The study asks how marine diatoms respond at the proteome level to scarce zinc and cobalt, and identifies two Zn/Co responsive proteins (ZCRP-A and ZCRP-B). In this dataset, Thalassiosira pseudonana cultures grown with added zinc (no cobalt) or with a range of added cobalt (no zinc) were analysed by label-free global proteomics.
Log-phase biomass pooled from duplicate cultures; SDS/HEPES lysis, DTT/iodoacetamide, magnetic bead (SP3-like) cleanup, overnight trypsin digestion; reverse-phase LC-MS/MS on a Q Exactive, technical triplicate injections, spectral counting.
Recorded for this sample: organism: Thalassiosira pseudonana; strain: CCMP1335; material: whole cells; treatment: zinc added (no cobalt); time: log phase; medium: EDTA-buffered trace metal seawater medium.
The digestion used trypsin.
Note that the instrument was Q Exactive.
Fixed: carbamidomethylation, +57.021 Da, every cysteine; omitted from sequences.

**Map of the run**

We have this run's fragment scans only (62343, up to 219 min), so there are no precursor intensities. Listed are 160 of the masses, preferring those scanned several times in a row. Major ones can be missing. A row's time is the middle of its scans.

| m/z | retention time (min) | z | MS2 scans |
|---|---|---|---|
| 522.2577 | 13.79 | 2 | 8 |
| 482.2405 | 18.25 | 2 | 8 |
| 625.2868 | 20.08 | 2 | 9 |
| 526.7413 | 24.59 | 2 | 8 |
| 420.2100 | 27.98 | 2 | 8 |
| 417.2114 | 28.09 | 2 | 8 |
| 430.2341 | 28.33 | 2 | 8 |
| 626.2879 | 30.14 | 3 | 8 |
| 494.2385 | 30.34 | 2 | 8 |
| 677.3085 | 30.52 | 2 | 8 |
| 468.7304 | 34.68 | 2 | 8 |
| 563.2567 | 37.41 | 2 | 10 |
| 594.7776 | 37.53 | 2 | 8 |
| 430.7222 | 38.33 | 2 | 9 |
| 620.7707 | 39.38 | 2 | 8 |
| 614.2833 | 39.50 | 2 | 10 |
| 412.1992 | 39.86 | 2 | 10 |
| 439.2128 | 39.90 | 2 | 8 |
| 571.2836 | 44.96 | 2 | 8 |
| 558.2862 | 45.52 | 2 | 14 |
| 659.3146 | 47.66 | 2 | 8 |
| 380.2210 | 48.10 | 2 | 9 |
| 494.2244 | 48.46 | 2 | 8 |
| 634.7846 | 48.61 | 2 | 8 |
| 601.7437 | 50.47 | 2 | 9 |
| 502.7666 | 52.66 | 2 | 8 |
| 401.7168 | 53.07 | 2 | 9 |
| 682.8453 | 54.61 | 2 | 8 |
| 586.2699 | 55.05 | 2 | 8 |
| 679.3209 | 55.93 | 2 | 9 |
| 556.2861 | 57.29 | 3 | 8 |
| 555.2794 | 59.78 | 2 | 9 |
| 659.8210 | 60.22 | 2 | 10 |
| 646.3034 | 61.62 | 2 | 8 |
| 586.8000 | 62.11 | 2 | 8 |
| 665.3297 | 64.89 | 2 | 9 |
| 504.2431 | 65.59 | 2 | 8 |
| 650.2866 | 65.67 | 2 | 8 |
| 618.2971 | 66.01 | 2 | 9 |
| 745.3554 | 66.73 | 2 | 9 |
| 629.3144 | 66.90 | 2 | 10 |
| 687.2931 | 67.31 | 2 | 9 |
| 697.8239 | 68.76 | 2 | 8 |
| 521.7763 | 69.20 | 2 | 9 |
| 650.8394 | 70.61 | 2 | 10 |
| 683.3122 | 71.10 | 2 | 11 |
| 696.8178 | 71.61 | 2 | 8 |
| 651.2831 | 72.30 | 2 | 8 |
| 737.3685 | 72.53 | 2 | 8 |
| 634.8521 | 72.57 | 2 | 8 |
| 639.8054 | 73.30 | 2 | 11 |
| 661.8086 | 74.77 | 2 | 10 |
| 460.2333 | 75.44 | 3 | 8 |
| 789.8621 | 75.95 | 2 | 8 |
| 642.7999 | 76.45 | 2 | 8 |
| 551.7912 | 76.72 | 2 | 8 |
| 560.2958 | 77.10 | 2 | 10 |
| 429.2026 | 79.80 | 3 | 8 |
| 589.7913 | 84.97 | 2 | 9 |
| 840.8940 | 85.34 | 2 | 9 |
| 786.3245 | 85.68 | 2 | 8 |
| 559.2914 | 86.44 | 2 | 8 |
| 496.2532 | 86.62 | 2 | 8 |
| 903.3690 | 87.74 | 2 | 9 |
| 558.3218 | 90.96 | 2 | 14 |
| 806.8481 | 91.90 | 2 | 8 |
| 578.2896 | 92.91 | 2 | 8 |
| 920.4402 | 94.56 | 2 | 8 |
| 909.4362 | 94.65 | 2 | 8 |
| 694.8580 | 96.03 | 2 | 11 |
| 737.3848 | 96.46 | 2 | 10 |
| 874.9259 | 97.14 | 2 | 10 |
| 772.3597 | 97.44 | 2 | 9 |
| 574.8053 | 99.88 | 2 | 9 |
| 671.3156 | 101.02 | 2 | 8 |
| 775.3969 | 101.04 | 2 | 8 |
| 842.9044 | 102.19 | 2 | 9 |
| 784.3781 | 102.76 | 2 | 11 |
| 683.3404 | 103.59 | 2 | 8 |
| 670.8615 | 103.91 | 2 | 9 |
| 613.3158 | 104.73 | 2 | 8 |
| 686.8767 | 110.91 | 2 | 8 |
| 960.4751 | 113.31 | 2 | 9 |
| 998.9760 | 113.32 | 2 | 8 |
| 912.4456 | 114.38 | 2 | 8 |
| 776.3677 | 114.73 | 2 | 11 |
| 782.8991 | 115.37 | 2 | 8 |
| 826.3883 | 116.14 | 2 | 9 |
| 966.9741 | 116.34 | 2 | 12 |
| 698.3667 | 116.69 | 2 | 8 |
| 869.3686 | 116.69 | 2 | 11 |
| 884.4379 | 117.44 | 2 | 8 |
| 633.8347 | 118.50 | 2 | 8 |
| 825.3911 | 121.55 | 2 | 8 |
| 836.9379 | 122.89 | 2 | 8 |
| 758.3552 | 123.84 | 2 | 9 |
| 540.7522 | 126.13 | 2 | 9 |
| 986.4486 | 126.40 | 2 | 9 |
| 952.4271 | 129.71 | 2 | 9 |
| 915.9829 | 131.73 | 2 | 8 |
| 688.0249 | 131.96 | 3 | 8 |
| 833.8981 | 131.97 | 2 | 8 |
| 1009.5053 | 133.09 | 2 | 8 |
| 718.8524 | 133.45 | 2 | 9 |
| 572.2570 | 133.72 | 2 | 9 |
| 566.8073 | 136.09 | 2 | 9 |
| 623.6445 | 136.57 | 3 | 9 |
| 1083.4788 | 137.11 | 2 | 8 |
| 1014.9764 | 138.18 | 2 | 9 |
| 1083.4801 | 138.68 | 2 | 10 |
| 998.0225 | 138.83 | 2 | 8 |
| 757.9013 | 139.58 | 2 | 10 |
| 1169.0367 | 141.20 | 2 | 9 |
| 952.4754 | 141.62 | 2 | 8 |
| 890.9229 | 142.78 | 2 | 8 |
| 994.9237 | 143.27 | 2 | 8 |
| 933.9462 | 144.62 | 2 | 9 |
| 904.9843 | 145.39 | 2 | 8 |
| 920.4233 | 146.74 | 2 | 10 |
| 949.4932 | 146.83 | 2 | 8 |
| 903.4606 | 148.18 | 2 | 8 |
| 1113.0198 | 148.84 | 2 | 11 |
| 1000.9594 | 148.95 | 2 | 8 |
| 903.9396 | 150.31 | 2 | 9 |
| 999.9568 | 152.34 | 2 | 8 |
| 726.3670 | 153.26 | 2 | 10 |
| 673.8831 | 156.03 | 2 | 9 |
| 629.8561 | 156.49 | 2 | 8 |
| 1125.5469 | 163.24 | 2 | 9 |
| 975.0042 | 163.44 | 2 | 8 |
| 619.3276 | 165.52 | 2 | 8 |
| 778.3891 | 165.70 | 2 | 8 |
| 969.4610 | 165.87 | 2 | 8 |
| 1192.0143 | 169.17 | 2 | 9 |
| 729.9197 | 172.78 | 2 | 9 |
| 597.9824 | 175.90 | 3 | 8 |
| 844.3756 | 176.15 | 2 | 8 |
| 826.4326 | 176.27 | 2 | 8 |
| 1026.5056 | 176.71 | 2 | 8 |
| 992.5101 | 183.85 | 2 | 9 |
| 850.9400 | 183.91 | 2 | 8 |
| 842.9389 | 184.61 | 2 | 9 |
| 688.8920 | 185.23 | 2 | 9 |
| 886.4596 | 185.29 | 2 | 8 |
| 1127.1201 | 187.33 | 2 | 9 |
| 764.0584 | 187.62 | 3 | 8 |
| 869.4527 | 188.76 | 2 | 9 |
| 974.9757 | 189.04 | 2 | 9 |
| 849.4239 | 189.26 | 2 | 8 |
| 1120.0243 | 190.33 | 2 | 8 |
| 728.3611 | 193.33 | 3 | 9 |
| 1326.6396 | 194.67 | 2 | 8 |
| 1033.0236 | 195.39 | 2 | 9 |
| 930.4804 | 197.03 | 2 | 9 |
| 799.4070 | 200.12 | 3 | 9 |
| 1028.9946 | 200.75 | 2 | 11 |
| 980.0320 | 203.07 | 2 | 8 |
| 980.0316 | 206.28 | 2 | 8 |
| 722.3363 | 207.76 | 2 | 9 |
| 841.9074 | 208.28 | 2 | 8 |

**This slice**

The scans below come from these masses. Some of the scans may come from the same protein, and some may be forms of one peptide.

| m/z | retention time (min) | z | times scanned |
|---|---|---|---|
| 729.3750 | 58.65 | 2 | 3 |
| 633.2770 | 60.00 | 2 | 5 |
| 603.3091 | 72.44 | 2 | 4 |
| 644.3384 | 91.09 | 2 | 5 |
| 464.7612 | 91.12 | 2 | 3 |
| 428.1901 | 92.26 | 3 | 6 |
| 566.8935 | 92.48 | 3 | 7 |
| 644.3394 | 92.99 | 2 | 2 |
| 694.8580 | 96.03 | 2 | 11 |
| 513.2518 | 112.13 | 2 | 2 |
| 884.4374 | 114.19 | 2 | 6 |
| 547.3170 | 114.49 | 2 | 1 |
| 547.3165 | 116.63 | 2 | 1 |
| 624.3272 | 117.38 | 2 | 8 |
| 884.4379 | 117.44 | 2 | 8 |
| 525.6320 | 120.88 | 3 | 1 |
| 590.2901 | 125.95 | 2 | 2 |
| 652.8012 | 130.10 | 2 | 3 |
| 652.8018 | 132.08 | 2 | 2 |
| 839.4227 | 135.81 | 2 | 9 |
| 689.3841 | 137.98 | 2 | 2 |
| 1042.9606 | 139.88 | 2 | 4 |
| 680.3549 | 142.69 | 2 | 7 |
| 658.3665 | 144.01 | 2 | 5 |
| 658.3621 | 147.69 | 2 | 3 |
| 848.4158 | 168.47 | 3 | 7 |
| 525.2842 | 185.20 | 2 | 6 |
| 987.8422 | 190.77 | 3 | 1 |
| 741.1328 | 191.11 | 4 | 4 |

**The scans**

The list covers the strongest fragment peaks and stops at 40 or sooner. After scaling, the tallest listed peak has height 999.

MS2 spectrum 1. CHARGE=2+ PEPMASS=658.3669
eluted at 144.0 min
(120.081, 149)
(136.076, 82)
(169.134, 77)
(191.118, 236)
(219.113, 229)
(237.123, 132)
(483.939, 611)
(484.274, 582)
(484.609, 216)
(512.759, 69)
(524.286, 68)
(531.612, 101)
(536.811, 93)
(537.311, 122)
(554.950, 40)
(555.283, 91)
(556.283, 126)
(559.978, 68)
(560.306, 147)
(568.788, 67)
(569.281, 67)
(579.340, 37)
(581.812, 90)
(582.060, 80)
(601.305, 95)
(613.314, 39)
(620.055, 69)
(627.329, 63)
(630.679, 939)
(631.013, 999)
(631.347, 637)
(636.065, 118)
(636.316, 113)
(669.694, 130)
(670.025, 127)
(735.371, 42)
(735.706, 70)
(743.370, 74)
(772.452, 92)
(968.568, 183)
Proposed sequence: AFEPVLVLGQDK, probable
From: RS16, ribosomal protein 16 40S small ribosomal subunit (RS16, B8BZD7, Thalassiosira pseudonana)
Fragment ions: {"imm. F": 120.081, "a2": 191.118, "b2": 219.113, "y5": 560.306, "y7": 772.452, "y9": 968.568}

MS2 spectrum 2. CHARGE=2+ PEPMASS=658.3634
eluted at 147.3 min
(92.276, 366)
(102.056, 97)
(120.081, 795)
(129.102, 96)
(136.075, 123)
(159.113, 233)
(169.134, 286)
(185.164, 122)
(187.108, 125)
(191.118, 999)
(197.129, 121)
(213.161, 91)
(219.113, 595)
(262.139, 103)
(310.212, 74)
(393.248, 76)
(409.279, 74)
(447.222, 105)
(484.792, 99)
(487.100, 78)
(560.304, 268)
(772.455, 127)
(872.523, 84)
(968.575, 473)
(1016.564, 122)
Same precursor as scan 1, but 3 min later. Recurring here: that scan's b2, y5, y7 and y9.
Proposed sequence: AFEPVLVLGQDK, secure
From: RS16, ribosomal protein 16 40S small ribosomal subunit (RS16, B8BZD7, Thalassiosira pseudonana)
Fragment ions: {"imm. E": 102.056, "imm. F": 120.081, "y1-H2O": 129.102, "internal-PV-CO": 169.134, "internal-VL-CO": 185.164, "a2": 191.118, "internal-PV": 197.129, "internal-VL": 213.161, "b2": 219.113, "y2": 262.139, "internal-PVL": 310.212, "internal-PVLV": 409.279, "y4": 447.222, "y9++": 484.792, "y5": 560.304, "y7": 772.455, "y9": 968.575}

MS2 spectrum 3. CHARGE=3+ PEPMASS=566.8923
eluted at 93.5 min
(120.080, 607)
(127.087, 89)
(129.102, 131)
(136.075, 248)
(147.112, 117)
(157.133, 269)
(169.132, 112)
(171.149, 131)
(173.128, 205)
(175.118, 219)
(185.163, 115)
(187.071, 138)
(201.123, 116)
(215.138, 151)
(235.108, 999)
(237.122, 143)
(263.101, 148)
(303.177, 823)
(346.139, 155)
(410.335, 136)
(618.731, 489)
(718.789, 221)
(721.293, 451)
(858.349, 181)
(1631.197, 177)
Proposed sequence: DFTVSCMHGDMDQR, probable
From: RNA helicase (THAPSDRAFT_9716, B8CC33, Thalassiosira pseudonana)
Fragment ions: {"imm. F": 120.080, "internal-TV-CO": 173.128, "y1": 175.118, "internal-TV": 201.123, "a2": 235.108, "b2": 263.101, "y2": 303.177, "b3-H2O": 346.139, "y10++": 618.731, "y12++": 718.789, "y6": 721.293, "y7": 858.349}

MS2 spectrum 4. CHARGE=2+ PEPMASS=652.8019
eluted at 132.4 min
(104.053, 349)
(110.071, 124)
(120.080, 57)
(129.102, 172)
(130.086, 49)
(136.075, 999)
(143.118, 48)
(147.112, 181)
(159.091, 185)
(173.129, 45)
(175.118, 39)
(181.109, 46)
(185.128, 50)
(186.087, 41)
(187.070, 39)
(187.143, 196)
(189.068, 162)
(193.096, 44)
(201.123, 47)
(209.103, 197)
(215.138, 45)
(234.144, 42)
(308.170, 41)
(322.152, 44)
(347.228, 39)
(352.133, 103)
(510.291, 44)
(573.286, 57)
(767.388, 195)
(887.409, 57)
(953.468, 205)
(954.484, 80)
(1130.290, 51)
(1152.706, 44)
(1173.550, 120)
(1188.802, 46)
Proposed sequence: MGYWDAAYTVK, secure
From: Ribulose bisphosphate carboxylase large chain (rbcL, A0T0N6, Thalassiosira pseudonana)
Fragment ions: {"imm. M": 104.053, "y1-H2O": 129.102, "y1-NH3": 130.086, "imm. Y": 136.075, "y1": 147.112, "imm. W": 159.091, "internal-TV-CO": 173.129, "internal-DA": 187.070, "b2": 189.068, "internal-TV": 201.123, "y3": 347.228, "b3": 352.133, "y4": 510.291, "y7": 767.388, "y8": 953.468, "y10": 1173.550}

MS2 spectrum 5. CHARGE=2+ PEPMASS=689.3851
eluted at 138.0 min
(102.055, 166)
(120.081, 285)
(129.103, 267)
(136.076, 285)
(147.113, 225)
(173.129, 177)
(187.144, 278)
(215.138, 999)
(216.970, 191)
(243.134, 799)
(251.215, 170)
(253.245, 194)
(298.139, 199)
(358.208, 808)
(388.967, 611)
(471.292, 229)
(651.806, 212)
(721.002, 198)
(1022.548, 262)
Proposed sequence: ELLSSYTILPNK, probable
From: ATP-dependent zinc metalloprotease FtsH (ftsH, A0A8F0WFV0, Thalassiosira pseudonana)
Fragment ions: {"a1": 102.055, "y1-H2O": 129.103, "imm. Y": 136.076, "y1": 147.113, "a2": 215.138, "b2": 243.134, "y3": 358.208, "y4": 471.292, "y9": 1022.548}

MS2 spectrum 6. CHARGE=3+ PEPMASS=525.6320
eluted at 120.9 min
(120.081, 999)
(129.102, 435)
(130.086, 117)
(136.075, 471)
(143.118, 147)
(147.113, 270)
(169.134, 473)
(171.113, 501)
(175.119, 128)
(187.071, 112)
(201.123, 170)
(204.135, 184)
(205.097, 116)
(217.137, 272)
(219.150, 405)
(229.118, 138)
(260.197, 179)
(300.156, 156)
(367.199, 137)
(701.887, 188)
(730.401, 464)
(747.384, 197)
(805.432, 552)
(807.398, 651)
Proposed sequence: no confident match

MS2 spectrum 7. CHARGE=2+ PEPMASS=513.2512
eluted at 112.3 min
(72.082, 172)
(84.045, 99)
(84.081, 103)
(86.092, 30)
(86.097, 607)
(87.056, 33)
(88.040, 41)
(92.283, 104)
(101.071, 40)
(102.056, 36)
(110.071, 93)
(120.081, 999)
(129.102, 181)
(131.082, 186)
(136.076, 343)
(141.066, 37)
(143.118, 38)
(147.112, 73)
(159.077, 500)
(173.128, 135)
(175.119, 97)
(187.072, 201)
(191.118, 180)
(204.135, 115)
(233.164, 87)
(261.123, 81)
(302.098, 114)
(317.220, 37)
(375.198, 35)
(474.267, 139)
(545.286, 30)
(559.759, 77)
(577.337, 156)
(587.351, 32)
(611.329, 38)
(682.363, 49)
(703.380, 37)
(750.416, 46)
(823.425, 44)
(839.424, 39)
Proposed sequence: DADFPYIGK, secure
From: NAD(P)-binding domain-containing protein (THAPSDRAFT_9467, B8CBE7, Thalassiosira pseudonana)
Fragment ions: {"imm. K-NH3": 84.081, "imm. L/I": 86.097, "a1": 88.040, "imm. F": 120.081, "y1-H2O": 129.102, "imm. Y": 136.076, "y1": 147.112, "a2": 159.077, "b2": 187.072, "y2": 204.135, "internal-PY": 261.123, "b3": 302.098, "y3": 317.220, "y5": 577.337, "y7": 839.424}

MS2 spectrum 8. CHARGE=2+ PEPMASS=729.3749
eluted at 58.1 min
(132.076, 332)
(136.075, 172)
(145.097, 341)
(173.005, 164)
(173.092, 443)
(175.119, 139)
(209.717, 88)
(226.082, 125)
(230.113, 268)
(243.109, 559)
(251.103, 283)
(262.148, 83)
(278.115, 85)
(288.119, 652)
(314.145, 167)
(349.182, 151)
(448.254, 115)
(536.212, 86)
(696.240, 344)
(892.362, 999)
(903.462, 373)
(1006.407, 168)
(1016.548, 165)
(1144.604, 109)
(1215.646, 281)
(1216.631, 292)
Proposed sequence: NQAQLNQNVVSSR, secure
From: ATP-dependent zinc metalloprotease FtsH (ftsH, A0A8F0WFV0, Thalassiosira pseudonana)
Fragment ions: {"y1": 175.119, "b2-NH3": 226.082, "b2": 243.109, "y2": 262.148, "b3": 314.145, "y3": 349.182, "y4": 448.254, "y8": 903.462, "y9": 1016.548, "y10": 1144.604, "y11": 1215.646}

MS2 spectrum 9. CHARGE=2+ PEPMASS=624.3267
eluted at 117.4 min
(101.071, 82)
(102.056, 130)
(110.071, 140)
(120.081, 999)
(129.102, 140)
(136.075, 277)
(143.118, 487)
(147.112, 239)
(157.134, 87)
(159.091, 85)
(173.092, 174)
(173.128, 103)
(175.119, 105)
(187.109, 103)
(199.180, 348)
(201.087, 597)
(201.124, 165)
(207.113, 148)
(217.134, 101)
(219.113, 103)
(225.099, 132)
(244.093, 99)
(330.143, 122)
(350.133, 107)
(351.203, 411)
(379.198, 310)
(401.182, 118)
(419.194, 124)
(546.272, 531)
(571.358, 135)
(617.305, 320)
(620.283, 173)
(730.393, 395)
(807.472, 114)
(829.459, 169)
Proposed sequence: EAFAVIAPNMGK, secure
From: 4-hydroxy-tetrahydrodipicolinate reductase (THAPSDRAFT_28544, B8C5E0, Thalassiosira pseudonana)
Fragment ions: {"a1": 102.056, "imm. F": 120.081, "y1-H2O": 129.102, "y1": 147.112, "a2": 173.092, "y2-NH3": 187.109, "b2": 201.087, "internal-AF": 219.113, "b3-H2O": 330.143, "b4-H2O": 401.182, "b4": 419.194, "y5": 546.272, "y6": 617.305, "y7": 730.393, "y8": 829.459}

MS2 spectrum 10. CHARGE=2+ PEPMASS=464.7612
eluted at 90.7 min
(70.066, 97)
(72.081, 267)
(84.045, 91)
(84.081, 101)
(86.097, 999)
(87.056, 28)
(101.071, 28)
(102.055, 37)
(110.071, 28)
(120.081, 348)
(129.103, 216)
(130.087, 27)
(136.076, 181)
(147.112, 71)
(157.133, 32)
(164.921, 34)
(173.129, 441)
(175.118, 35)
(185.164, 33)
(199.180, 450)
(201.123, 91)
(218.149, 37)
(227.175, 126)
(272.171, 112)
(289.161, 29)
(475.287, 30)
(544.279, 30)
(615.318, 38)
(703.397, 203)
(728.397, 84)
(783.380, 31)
Proposed sequence: SIIAYYAK, secure
From: RS16, ribosomal protein 16 40S small ribosomal subunit (RS16, B8BZD7, Thalassiosira pseudonana)
Fragment ions: {"imm. K-NH3": 84.081, "imm. L/I": 86.097, "y1-H2O": 129.103, "y1-NH3": 130.087, "imm. Y": 136.076, "y1": 147.112, "a2": 173.129, "internal-II-CO": 199.180, "b2": 201.123, "y2": 218.149, "internal-II": 227.175, "y4": 544.279, "y5": 615.318, "y6": 728.397}

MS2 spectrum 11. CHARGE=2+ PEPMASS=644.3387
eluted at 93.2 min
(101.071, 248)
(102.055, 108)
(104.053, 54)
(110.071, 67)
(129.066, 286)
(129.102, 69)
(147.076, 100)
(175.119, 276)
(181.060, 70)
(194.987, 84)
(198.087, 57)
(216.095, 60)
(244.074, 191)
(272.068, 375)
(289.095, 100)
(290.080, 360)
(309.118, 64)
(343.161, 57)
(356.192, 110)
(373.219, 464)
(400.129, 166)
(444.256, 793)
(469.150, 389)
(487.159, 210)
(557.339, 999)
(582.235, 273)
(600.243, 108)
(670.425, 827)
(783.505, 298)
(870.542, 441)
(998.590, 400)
Proposed sequence: ECQSLILAPTR, secure
From: RNA helicase (THAPSDRAFT_9716, B8CC33, Thalassiosira pseudonana)
Fragment ions: {"imm. Q": 101.071, "a1": 102.055, "y1": 175.119, "b2-H2O": 272.068, "internal-CQ": 289.095, "b2": 290.080, "y3-NH3": 356.192, "y3": 373.219, "b3-H2O": 400.129, "y4": 444.256, "b4-H2O": 487.159, "y5": 557.339, "b5-H2O": 600.243, "y6": 670.425, "y7": 783.505, "y8": 870.542, "y9": 998.590}

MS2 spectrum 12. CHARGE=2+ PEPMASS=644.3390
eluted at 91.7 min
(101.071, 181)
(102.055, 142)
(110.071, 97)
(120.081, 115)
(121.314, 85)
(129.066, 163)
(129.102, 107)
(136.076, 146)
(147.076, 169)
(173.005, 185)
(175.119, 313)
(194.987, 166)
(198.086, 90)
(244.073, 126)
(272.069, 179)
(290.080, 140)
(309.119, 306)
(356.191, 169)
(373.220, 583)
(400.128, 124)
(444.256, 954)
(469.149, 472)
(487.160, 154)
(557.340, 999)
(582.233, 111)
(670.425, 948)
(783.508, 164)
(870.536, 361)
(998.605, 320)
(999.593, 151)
Same precursor as scan 11, but 2 min earlier. Recurring here: scan 11's y1, y3, y4, y5, y6, y7, y8 and y9.
Proposed sequence: ECQSLILAPTR, secure
From: RNA helicase (THAPSDRAFT_9716, B8CC33, Thalassiosira pseudonana)
Fragment ions: {"imm. Q": 101.071, "a1": 102.055, "y1": 175.119, "b2-H2O": 272.069, "b2": 290.080, "y3-NH3": 356.191, "y3": 373.220, "b3-H2O": 400.128, "y4": 444.256, "b4-H2O": 487.160, "y5": 557.340, "y6": 670.425, "y7": 783.508, "y8": 870.536, "y9": 998.605}

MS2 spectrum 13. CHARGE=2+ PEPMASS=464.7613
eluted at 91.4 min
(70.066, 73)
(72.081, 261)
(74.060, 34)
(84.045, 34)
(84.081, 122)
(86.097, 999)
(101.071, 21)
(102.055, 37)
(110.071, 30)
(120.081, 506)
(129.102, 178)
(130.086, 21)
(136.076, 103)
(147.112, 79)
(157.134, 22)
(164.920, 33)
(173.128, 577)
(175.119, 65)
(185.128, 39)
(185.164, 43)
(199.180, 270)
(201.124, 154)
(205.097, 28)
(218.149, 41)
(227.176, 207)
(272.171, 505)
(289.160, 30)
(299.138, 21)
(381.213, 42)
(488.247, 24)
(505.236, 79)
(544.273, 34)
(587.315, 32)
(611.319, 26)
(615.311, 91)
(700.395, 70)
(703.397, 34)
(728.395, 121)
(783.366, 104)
Same precursor as scan 10. The peaks in common include that scan's b2, y1, y2, y4, y5 and y6.
Proposed sequence: SIIAYYAK, secure
From: RS16, ribosomal protein 16 40S small ribosomal subunit (RS16, B8BZD7, Thalassiosira pseudonana)
Fragment ions: {"imm. K-NH3": 84.081, "imm. L/I": 86.097, "y1-H2O": 129.102, "y1-NH3": 130.086, "imm. Y": 136.076, "y1": 147.112, "internal-IA-CO": 157.134, "a2": 173.128, "internal-IA": 185.128, "internal-II-CO": 199.180, "b2": 201.124, "y2": 218.149, "internal-II": 227.176, "y3": 381.213, "y4": 544.273, "y5": 615.311, "y6": 728.395}

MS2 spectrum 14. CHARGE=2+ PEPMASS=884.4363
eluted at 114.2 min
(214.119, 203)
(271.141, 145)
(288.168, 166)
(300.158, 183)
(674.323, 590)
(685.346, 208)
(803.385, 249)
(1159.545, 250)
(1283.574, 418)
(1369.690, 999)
Proposed sequence: VNGQPIENIEPECLR, probable
From: RS16, ribosomal protein 16 40S small ribosomal subunit (RS16, B8BZD7, Thalassiosira pseudonana)
Fragment ions: {"b2": 214.119, "b3": 271.141, "y5": 674.323, "y11++": 685.346, "y6": 803.385, "y9": 1159.545, "y11": 1369.690}

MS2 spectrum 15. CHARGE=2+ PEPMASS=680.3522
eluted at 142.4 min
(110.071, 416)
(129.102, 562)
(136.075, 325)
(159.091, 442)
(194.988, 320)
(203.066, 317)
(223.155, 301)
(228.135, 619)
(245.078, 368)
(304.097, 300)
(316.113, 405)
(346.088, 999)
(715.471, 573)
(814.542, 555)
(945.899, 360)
Proposed sequence: DEASGNAIARLSR, probable
From: Prolyl 4-hydroxylase alpha subunit domain-containing protein (PHATRDRAFT_42426, B7FR90, Phaeodactylum tricornutum)
Fragment ions: {"b2": 245.078, "b3": 316.113, "y6": 715.471}

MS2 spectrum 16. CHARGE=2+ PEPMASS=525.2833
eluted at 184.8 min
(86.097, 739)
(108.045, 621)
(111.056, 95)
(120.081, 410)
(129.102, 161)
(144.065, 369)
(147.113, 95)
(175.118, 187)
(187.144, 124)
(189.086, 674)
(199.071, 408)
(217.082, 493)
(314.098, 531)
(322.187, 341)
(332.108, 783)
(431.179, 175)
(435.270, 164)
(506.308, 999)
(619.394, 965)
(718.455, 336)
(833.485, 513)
Proposed sequence: DTDVLALFR, secure
From: Ribulose bisphosphate carboxylase large chain (rbcL, A0T0N6, Thalassiosira pseudonana)
Fragment ions: {"imm. L/I": 86.097, "imm. F": 120.081, "y1": 175.118, "a2": 189.086, "b2-H2O": 199.071, "b2": 217.082, "b3-H2O": 314.098, "y2": 322.187, "b3": 332.108, "b4": 431.179, "y3": 435.270, "y4": 506.308, "y5": 619.394, "y6": 718.455, "y7": 833.485}

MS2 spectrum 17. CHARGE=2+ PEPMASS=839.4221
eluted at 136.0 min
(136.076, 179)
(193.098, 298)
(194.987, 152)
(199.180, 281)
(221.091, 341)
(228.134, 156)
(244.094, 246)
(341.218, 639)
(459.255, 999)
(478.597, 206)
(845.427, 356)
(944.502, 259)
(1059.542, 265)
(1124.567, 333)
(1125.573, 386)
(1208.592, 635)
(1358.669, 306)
Proposed sequence: GYVGELDVGDLTPNTK, probable
From: Delta carbonic anhydrase (deltaCA, W8VYH0, Thalassiosira pseudonana)
Fragment ions: {"imm. Y": 136.076, "a2": 193.098, "b2": 221.091, "y4": 459.255, "y8": 845.427, "y9": 944.502, "y10": 1059.542, "y13": 1358.669}

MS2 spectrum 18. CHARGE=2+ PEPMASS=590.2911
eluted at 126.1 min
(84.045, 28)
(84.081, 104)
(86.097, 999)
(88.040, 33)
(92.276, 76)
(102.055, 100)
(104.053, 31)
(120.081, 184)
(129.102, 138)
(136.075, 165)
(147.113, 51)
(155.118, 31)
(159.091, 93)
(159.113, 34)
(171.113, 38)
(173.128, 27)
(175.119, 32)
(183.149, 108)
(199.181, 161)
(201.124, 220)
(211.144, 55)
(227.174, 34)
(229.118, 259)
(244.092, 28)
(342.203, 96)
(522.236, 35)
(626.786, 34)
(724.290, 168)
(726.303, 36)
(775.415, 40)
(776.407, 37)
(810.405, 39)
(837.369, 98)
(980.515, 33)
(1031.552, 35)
Proposed sequence: DLLLSDMESR selected as M+1, secure
From: 4-hydroxy-tetrahydrodipicolinate reductase (THAPSDRAFT_28544, B8C5E0, Thalassiosira pseudonana)
Fragment ions: {"imm. E-H2O": 84.045, "imm. L/I": 86.097, "a1": 88.040, "imm. E": 102.055, "imm. M": 104.053, "y1": 175.119, "internal-LL-CO": 199.181, "a2": 201.124, "internal-LL": 227.174, "b2": 229.118, "b3": 342.203, "y4": 522.236, "y6": 724.290, "y7": 837.369}

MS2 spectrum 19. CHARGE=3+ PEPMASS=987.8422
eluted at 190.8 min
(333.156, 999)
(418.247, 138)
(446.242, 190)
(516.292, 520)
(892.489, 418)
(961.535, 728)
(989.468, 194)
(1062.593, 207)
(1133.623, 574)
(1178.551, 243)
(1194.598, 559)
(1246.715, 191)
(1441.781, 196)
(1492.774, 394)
Proposed sequence: ANFIKPYNDDPFVGHLATPITSSSLTR, probable
From: Photosystem I reaction center subunit XI (psaL, A0T0U5, Thalassiosira pseudonana)
Fragment ions: {"b3": 333.156, "a4": 418.247, "b4": 446.242, "y17++": 892.489, "y9": 961.535, "y10": 1062.593, "y11": 1133.623, "b10": 1178.551, "y22++": 1194.598, "y12": 1246.715}

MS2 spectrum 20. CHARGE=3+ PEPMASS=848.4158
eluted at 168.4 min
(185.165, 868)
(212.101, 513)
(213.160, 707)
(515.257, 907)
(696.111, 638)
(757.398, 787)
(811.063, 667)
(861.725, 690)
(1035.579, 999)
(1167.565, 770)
Proposed sequence: none found

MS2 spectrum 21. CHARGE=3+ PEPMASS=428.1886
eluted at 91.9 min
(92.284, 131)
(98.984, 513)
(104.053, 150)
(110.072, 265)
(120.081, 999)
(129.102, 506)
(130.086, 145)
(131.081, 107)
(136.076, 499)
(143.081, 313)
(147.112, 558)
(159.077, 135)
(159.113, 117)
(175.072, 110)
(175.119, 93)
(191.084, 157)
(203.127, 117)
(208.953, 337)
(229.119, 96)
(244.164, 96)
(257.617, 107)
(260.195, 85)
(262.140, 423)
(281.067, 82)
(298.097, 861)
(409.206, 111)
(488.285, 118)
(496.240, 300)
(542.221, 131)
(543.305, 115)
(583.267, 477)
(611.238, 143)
Proposed sequence: CHMISASSFDK, secure
From: Delta carbonic anhydrase (deltaCA, W8VYH0, Thalassiosira pseudonana)
Fragment ions: {"imm. M": 104.053, "imm. H": 110.072, "imm. F": 120.081, "y1-H2O": 129.102, "y1-NH3": 130.086, "internal-SA-CO": 131.081, "y1": 147.112, "internal-SA": 159.077, "internal-SS": 175.072, "y2": 262.140, "b2": 298.097, "y3": 409.206, "y4": 496.240, "b4": 542.221, "y5": 583.267, "b5-H2O": 611.238}

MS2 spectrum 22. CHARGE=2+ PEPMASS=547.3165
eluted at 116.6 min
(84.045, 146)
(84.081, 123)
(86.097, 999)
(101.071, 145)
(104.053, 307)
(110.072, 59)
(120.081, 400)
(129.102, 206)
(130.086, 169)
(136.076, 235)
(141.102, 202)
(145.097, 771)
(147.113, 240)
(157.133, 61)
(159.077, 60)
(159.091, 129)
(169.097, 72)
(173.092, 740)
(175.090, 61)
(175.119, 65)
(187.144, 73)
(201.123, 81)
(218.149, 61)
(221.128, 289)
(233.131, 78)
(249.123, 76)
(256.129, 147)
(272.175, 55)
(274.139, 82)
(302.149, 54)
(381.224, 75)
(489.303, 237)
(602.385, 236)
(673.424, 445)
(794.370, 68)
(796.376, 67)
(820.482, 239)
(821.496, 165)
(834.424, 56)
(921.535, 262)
Proposed sequence: TATFAIGTLAK, secure
From: RNA helicase (THAPSDRAFT_9716, B8CC33, Thalassiosira pseudonana)
Fragment ions: {"imm. K-NH3": 84.081, "imm. L/I": 86.097, "imm. F": 120.081, "y1-H2O": 129.102, "y1-NH3": 130.086, "a2": 145.097, "y1": 147.113, "internal-GT": 159.077, "b2": 173.092, "y2-NH3": 201.123, "y2": 218.149, "internal-TF-CO": 221.128, "internal-TF": 249.123, "b3-H2O": 256.129, "b3": 274.139, "y5": 489.303, "y6": 602.385, "y7": 673.424, "y8": 820.482, "y9": 921.535}

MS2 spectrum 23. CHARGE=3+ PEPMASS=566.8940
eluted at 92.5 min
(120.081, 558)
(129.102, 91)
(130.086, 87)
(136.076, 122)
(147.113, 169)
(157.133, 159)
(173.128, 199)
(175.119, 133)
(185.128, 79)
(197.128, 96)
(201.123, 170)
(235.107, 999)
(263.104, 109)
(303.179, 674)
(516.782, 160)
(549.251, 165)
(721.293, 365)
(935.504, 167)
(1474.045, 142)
The same precursor as scan 3. The peaks in common include scan 3's b2, y1, y2 and y6.
Proposed sequence: DFTVSCMHGDMDQR, probable
From: RNA helicase (THAPSDRAFT_9716, B8CC33, Thalassiosira pseudonana)
Fragment ions: {"imm. F": 120.081, "internal-TV-CO": 173.128, "y1": 175.119, "internal-TV": 201.123, "a2": 235.107, "b2": 263.104, "y2": 303.179, "y4": 549.251, "y6": 721.293}

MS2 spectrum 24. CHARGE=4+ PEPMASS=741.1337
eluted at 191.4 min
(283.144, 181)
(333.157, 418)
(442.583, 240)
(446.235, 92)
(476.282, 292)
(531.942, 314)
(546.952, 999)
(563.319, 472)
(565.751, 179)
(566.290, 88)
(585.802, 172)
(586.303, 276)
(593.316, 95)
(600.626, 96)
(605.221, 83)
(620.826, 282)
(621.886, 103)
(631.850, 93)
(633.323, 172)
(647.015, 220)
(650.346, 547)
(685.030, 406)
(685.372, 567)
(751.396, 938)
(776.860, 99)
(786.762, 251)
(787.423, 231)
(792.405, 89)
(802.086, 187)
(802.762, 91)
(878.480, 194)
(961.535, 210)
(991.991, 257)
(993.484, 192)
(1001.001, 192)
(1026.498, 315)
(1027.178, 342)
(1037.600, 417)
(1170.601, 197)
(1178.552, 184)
The same neutral mass as scan 19, in a different charge state. The peaks in common include scan 19's b3, b10 and y9.
Proposed sequence: ANFIKPYNDDPFVGHLATPITSSSLTR, probable
From: Photosystem I reaction center subunit XI (psaL, A0T0U5, Thalassiosira pseudonana)
Fragment ions: {"b3": 333.157, "y4": 476.282, "y5": 563.319, "internal-PYNDD": 605.221, "y6-NH3": 633.323, "y6": 650.346, "y7": 751.396, "y9": 961.535, "b18-H2O++": 991.991, "b18++": 1001.001, "b10": 1178.552}

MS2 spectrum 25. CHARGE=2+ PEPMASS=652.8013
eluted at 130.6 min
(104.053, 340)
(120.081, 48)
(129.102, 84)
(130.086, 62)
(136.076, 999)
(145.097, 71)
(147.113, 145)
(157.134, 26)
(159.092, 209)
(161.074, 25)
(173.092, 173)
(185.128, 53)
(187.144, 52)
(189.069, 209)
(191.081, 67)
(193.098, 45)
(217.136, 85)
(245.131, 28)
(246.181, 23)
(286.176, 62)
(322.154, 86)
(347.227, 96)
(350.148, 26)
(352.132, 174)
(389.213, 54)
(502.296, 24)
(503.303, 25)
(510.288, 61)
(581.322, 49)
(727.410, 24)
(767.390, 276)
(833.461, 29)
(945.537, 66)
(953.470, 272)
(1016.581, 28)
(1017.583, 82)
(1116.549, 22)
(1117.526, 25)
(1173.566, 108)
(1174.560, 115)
Same precursor as scan 4, but 2 min earlier. Recurring here: that scan's b2, b3, y1, y3, y4, y7, y8 and y10.
Proposed sequence: MGYWDAAYTVK, secure
From: Ribulose bisphosphate carboxylase large chain (rbcL, A0T0N6, Thalassiosira pseudonana)
Fragment ions: {"imm. M": 104.053, "y1-H2O": 129.102, "y1-NH3": 130.086, "imm. Y": 136.076, "y1": 147.113, "imm. W": 159.092, "a2": 161.074, "b2": 189.069, "y2": 246.181, "internal-YW-CO": 322.154, "y3": 347.227, "internal-YW": 350.148, "b3": 352.132, "y4": 510.288, "y5": 581.322, "y7": 767.390, "y8": 953.470, "y9": 1116.549, "y10": 1173.566, "y10 isotope": 1174.560}

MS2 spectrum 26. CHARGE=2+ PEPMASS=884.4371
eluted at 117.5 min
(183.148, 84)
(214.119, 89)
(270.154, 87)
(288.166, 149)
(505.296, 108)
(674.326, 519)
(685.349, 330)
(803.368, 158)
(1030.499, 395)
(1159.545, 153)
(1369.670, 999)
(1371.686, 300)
Same precursor as scan 14, but 3 min later. Recurring here: that scan's b2, y5, y6, y9, y11 and y11++.
Proposed sequence: VNGQPIENIEPECLR, probable
From: RS16, ribosomal protein 16 40S small ribosomal subunit (RS16, B8BZD7, Thalassiosira pseudonana)
Fragment ions: {"b2": 214.119, "y5": 674.326, "y11++": 685.349, "y6": 803.368, "y8": 1030.499, "y9": 1159.545, "y11": 1369.670}

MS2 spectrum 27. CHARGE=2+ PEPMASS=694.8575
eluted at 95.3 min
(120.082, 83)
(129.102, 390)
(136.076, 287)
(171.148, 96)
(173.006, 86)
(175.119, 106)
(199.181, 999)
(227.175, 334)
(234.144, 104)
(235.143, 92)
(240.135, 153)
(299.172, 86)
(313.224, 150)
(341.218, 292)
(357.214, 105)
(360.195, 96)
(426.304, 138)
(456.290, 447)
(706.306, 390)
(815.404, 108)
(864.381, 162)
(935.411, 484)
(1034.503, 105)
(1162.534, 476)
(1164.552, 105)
Proposed sequence: IIGGIAGTPMEDSK, probable
From: ATP-dependent zinc metalloprotease FtsH (ftsH, A0A8F0WFV0, Thalassiosira pseudonana)
Fragment ions: {"y1-H2O": 129.102, "a2": 199.181, "b2": 227.175, "y2": 234.144, "internal-GGIA": 299.172, "a4": 313.224, "b4": 341.218, "y6": 706.306, "y8": 864.381, "y9": 935.411, "y12": 1162.534}

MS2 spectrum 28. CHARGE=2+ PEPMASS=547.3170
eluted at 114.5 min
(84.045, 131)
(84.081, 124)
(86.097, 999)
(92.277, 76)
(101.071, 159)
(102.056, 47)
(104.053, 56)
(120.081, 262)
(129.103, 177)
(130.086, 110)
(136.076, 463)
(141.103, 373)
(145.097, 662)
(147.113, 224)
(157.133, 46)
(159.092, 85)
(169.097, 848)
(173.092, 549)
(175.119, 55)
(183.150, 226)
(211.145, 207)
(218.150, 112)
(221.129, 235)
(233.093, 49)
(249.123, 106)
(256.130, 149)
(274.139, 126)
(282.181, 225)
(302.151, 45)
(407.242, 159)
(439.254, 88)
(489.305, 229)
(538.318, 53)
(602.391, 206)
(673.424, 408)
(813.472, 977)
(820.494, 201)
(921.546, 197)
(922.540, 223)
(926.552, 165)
The same precursor as scan 22, but 2 min earlier. Recurring here: that scan's b3, y1, y2, y5, y6, y7, y8 and y9.
Proposed sequence: TATFAIGTLAK, secure
From: RNA helicase (THAPSDRAFT_9716, B8CC33, Thalassiosira pseudonana)
Fragment ions: {"imm. K-NH3": 84.081, "imm. L/I": 86.097, "imm. F": 120.081, "y1-H2O": 129.103, "y1-NH3": 130.086, "a2": 145.097, "y1": 147.113, "b2": 173.092, "y2": 218.150, "internal-TF-CO": 221.129, "internal-TF": 249.123, "b3-H2O": 256.130, "b3": 274.139, "y5": 489.305, "precursor-H2O++": 538.318, "y6": 602.391, "y7": 673.424, "y8": 820.494, "y9": 921.546}

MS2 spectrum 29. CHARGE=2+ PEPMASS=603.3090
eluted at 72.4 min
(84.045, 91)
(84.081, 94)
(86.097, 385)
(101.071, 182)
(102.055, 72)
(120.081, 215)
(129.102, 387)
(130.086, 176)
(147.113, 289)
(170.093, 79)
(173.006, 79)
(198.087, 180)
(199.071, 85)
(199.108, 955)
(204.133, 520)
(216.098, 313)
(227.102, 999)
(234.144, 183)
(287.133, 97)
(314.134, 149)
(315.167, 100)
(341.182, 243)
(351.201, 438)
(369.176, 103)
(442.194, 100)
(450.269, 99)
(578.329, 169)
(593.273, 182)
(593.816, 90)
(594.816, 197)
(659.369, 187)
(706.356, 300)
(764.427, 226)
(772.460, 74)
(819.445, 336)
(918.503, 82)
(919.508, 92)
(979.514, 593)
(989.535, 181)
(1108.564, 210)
Proposed sequence: PESQSVQVFGK, secure
From: RS16, ribosomal protein 16 40S small ribosomal subunit (RS16, B8BZD7, Thalassiosira pseudonana)
Fragment ions: {"imm. E-H2O": 84.045, "imm. K-NH3": 84.081, "imm. Q": 101.071, "imm. E": 102.055, "imm. F": 120.081, "y1-H2O": 129.102, "y1-NH3": 130.086, "y1": 147.113, "internal-SQ-H2O": 198.087, "a2": 199.108, "y2": 204.133, "internal-SQ": 216.098, "b2": 227.102, "b3": 314.134, "internal-QSV": 315.167, "y3": 351.201, "b4": 442.194, "y4": 450.269, "y5": 578.329, "y7": 764.427, "y9": 979.514, "y10": 1108.564}

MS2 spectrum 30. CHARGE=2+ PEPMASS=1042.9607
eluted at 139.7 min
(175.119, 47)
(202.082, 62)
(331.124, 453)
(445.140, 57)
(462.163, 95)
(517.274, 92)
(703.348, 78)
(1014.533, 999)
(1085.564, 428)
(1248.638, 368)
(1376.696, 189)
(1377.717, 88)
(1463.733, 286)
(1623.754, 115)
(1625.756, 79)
Proposed sequence: SNEMCSQYAPITWQVDR, secure
From: Delta carbonic anhydrase (deltaCA, W8VYH0, Thalassiosira pseudonana)
Fragment ions: {"y1": 175.119, "b2": 202.082, "b3": 331.124, "b4-NH3": 445.140, "b4": 462.163, "y4": 517.274, "y5": 703.348, "y8": 1014.533, "y9": 1085.564, "y10": 1248.638, "y11": 1376.696, "y12": 1463.733, "y13": 1623.754}

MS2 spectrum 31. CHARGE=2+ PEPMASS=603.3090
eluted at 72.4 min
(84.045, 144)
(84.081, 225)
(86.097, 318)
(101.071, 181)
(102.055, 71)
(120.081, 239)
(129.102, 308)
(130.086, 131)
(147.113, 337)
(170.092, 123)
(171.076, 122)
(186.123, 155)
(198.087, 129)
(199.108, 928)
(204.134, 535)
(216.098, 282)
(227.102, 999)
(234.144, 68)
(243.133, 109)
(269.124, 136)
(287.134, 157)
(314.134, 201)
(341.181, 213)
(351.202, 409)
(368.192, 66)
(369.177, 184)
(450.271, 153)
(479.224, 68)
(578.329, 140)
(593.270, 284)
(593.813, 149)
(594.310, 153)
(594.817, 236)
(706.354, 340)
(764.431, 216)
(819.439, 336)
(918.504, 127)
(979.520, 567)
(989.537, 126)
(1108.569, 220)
Same precursor as scan 29 and at about the same time. Shared peaks include that scan's y1, y2, y3, y4, y5, y7, y9 and y10.
Proposed sequence: PESQSVQVFGK, secure
From: RS16, ribosomal protein 16 40S small ribosomal subunit (RS16, B8BZD7, Thalassiosira pseudonana)
Fragment ions: {"imm. E-H2O": 84.045, "imm. K-NH3": 84.081, "imm. Q": 101.071, "imm. E": 102.055, "imm. F": 120.081, "y1-H2O": 129.102, "y1-NH3": 130.086, "y1": 147.113, "y2-H2O": 186.123, "internal-SQ-H2O": 198.087, "a2": 199.108, "y2": 204.134, "internal-SQ": 216.098, "b2": 227.102, "b3": 314.134, "y3": 351.202, "y4": 450.271, "y5": 578.329, "precursor-H2O++": 594.310, "y7": 764.431, "y9": 979.520, "y10": 1108.569}

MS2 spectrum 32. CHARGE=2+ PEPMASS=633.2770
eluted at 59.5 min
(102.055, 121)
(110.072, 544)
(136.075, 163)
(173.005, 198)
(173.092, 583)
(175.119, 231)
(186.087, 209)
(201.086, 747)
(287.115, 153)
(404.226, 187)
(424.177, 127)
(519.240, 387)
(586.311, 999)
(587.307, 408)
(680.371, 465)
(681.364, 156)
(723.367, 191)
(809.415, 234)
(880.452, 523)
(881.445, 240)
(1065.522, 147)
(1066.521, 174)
Proposed sequence: no peptide assigned

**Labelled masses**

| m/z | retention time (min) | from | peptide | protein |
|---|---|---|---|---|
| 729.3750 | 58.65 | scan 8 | NQAQLNQNVVSSR | ftsH |
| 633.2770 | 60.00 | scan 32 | unlabelled | - |
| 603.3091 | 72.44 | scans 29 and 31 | PESQSVQVFGK | RS16 |
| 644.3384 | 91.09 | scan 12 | ECQSLILAPTR | RNA helicase (B8CC33) |
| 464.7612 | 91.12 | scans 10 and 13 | SIIAYYAK | RS16 |
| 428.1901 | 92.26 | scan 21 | CHMISASSFDK | deltaCA |
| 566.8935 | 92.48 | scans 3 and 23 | DFTVSCMHGDMDQR | RNA helicase (B8CC33) |
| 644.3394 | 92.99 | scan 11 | ECQSLILAPTR | RNA helicase (B8CC33) |
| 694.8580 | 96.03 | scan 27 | IIGGIAGTPMEDSK | ftsH |
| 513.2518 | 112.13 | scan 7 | DADFPYIGK | NAD(P)-binding domain-containing protein (B8CBE7) |
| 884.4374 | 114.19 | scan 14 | VNGQPIENIEPECLR | RS16 |
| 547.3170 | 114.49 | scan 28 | TATFAIGTLAK | RNA helicase (B8CC33) |
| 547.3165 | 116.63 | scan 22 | TATFAIGTLAK | RNA helicase (B8CC33) |
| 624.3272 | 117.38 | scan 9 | EAFAVIAPNMGK | 4-hydroxy-tetrahydrodipicolinate reductase (B8C5E0) |
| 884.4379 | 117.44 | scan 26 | VNGQPIENIEPECLR | RS16 |
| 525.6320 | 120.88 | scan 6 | unlabelled | - |
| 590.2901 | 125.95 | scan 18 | DLLLSDMESR selected as M+1 | 4-hydroxy-tetrahydrodipicolinate reductase (B8C5E0) |
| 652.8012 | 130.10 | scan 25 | MGYWDAAYTVK | rbcL |
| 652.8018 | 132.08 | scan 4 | MGYWDAAYTVK | rbcL |
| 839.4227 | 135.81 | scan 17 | GYVGELDVGDLTPNTK | deltaCA |
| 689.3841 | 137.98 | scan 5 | ELLSSYTILPNK | ftsH |
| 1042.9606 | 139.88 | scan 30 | SNEMCSQYAPITWQVDR | deltaCA |
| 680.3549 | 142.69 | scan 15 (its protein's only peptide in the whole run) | DEASGNAIARLSR | Prolyl 4-hydroxylase alpha subunit domain-containing protein (B7FR90) (rests on one peptide) |
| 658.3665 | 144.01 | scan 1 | AFEPVLVLGQDK | RS16 |
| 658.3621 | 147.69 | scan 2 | AFEPVLVLGQDK | RS16 |
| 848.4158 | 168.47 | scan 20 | unlabelled | - |
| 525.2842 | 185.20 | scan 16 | DTDVLALFR | rbcL |
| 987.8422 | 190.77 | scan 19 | ANFIKPYNDDPFVGHLATPITSSSLTR | psaL |
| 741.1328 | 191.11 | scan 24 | ANFIKPYNDDPFVGHLATPITSSSLTR | psaL |

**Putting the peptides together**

- Scans 1, 2, 10, 13, 14, 26, 29 and 31: 4 peptides of RS16, ribosomal protein 16 40S small ribosomal subunit (RS16, B8BZD7, Thalassiosira pseudonana). These scans cover residues 2-12, 31-45, 48-59 and 88-95 of its 143 residues.
- Scans 3, 11, 12, 22, 23 and 28: 3 peptides of RNA helicase (THAPSDRAFT_9716, B8CC33, Thalassiosira pseudonana). These scans cover residues 47-57, 64-74 and 259-272 of its 369 residues.
- Scans 4, 16 and 25: 2 peptides of Ribulose bisphosphate carboxylase large chain (rbcL, A0T0N6, Thalassiosira pseudonana). These scans cover residues 26-45 of its 490 residues.
- Scans 5, 8 and 27: 3 peptides of ATP-dependent zinc metalloprotease FtsH (ftsH, A0A8F0WFV0, Thalassiosira pseudonana). These scans cover residues 74-86, 458-471 and 656-667 of its 677 residues.
- Scans 9 and 18: 2 peptides of 4-hydroxy-tetrahydrodipicolinate reductase (THAPSDRAFT_28544, B8C5E0, Thalassiosira pseudonana). These scans cover residues 130-151 of its 300 residues.
- Scans 17, 21 and 30: 3 peptides of Delta carbonic anhydrase (deltaCA, W8VYH0, Thalassiosira pseudonana). These scans cover residues 106-121, 305-321 and 323-333 of its 369 residues.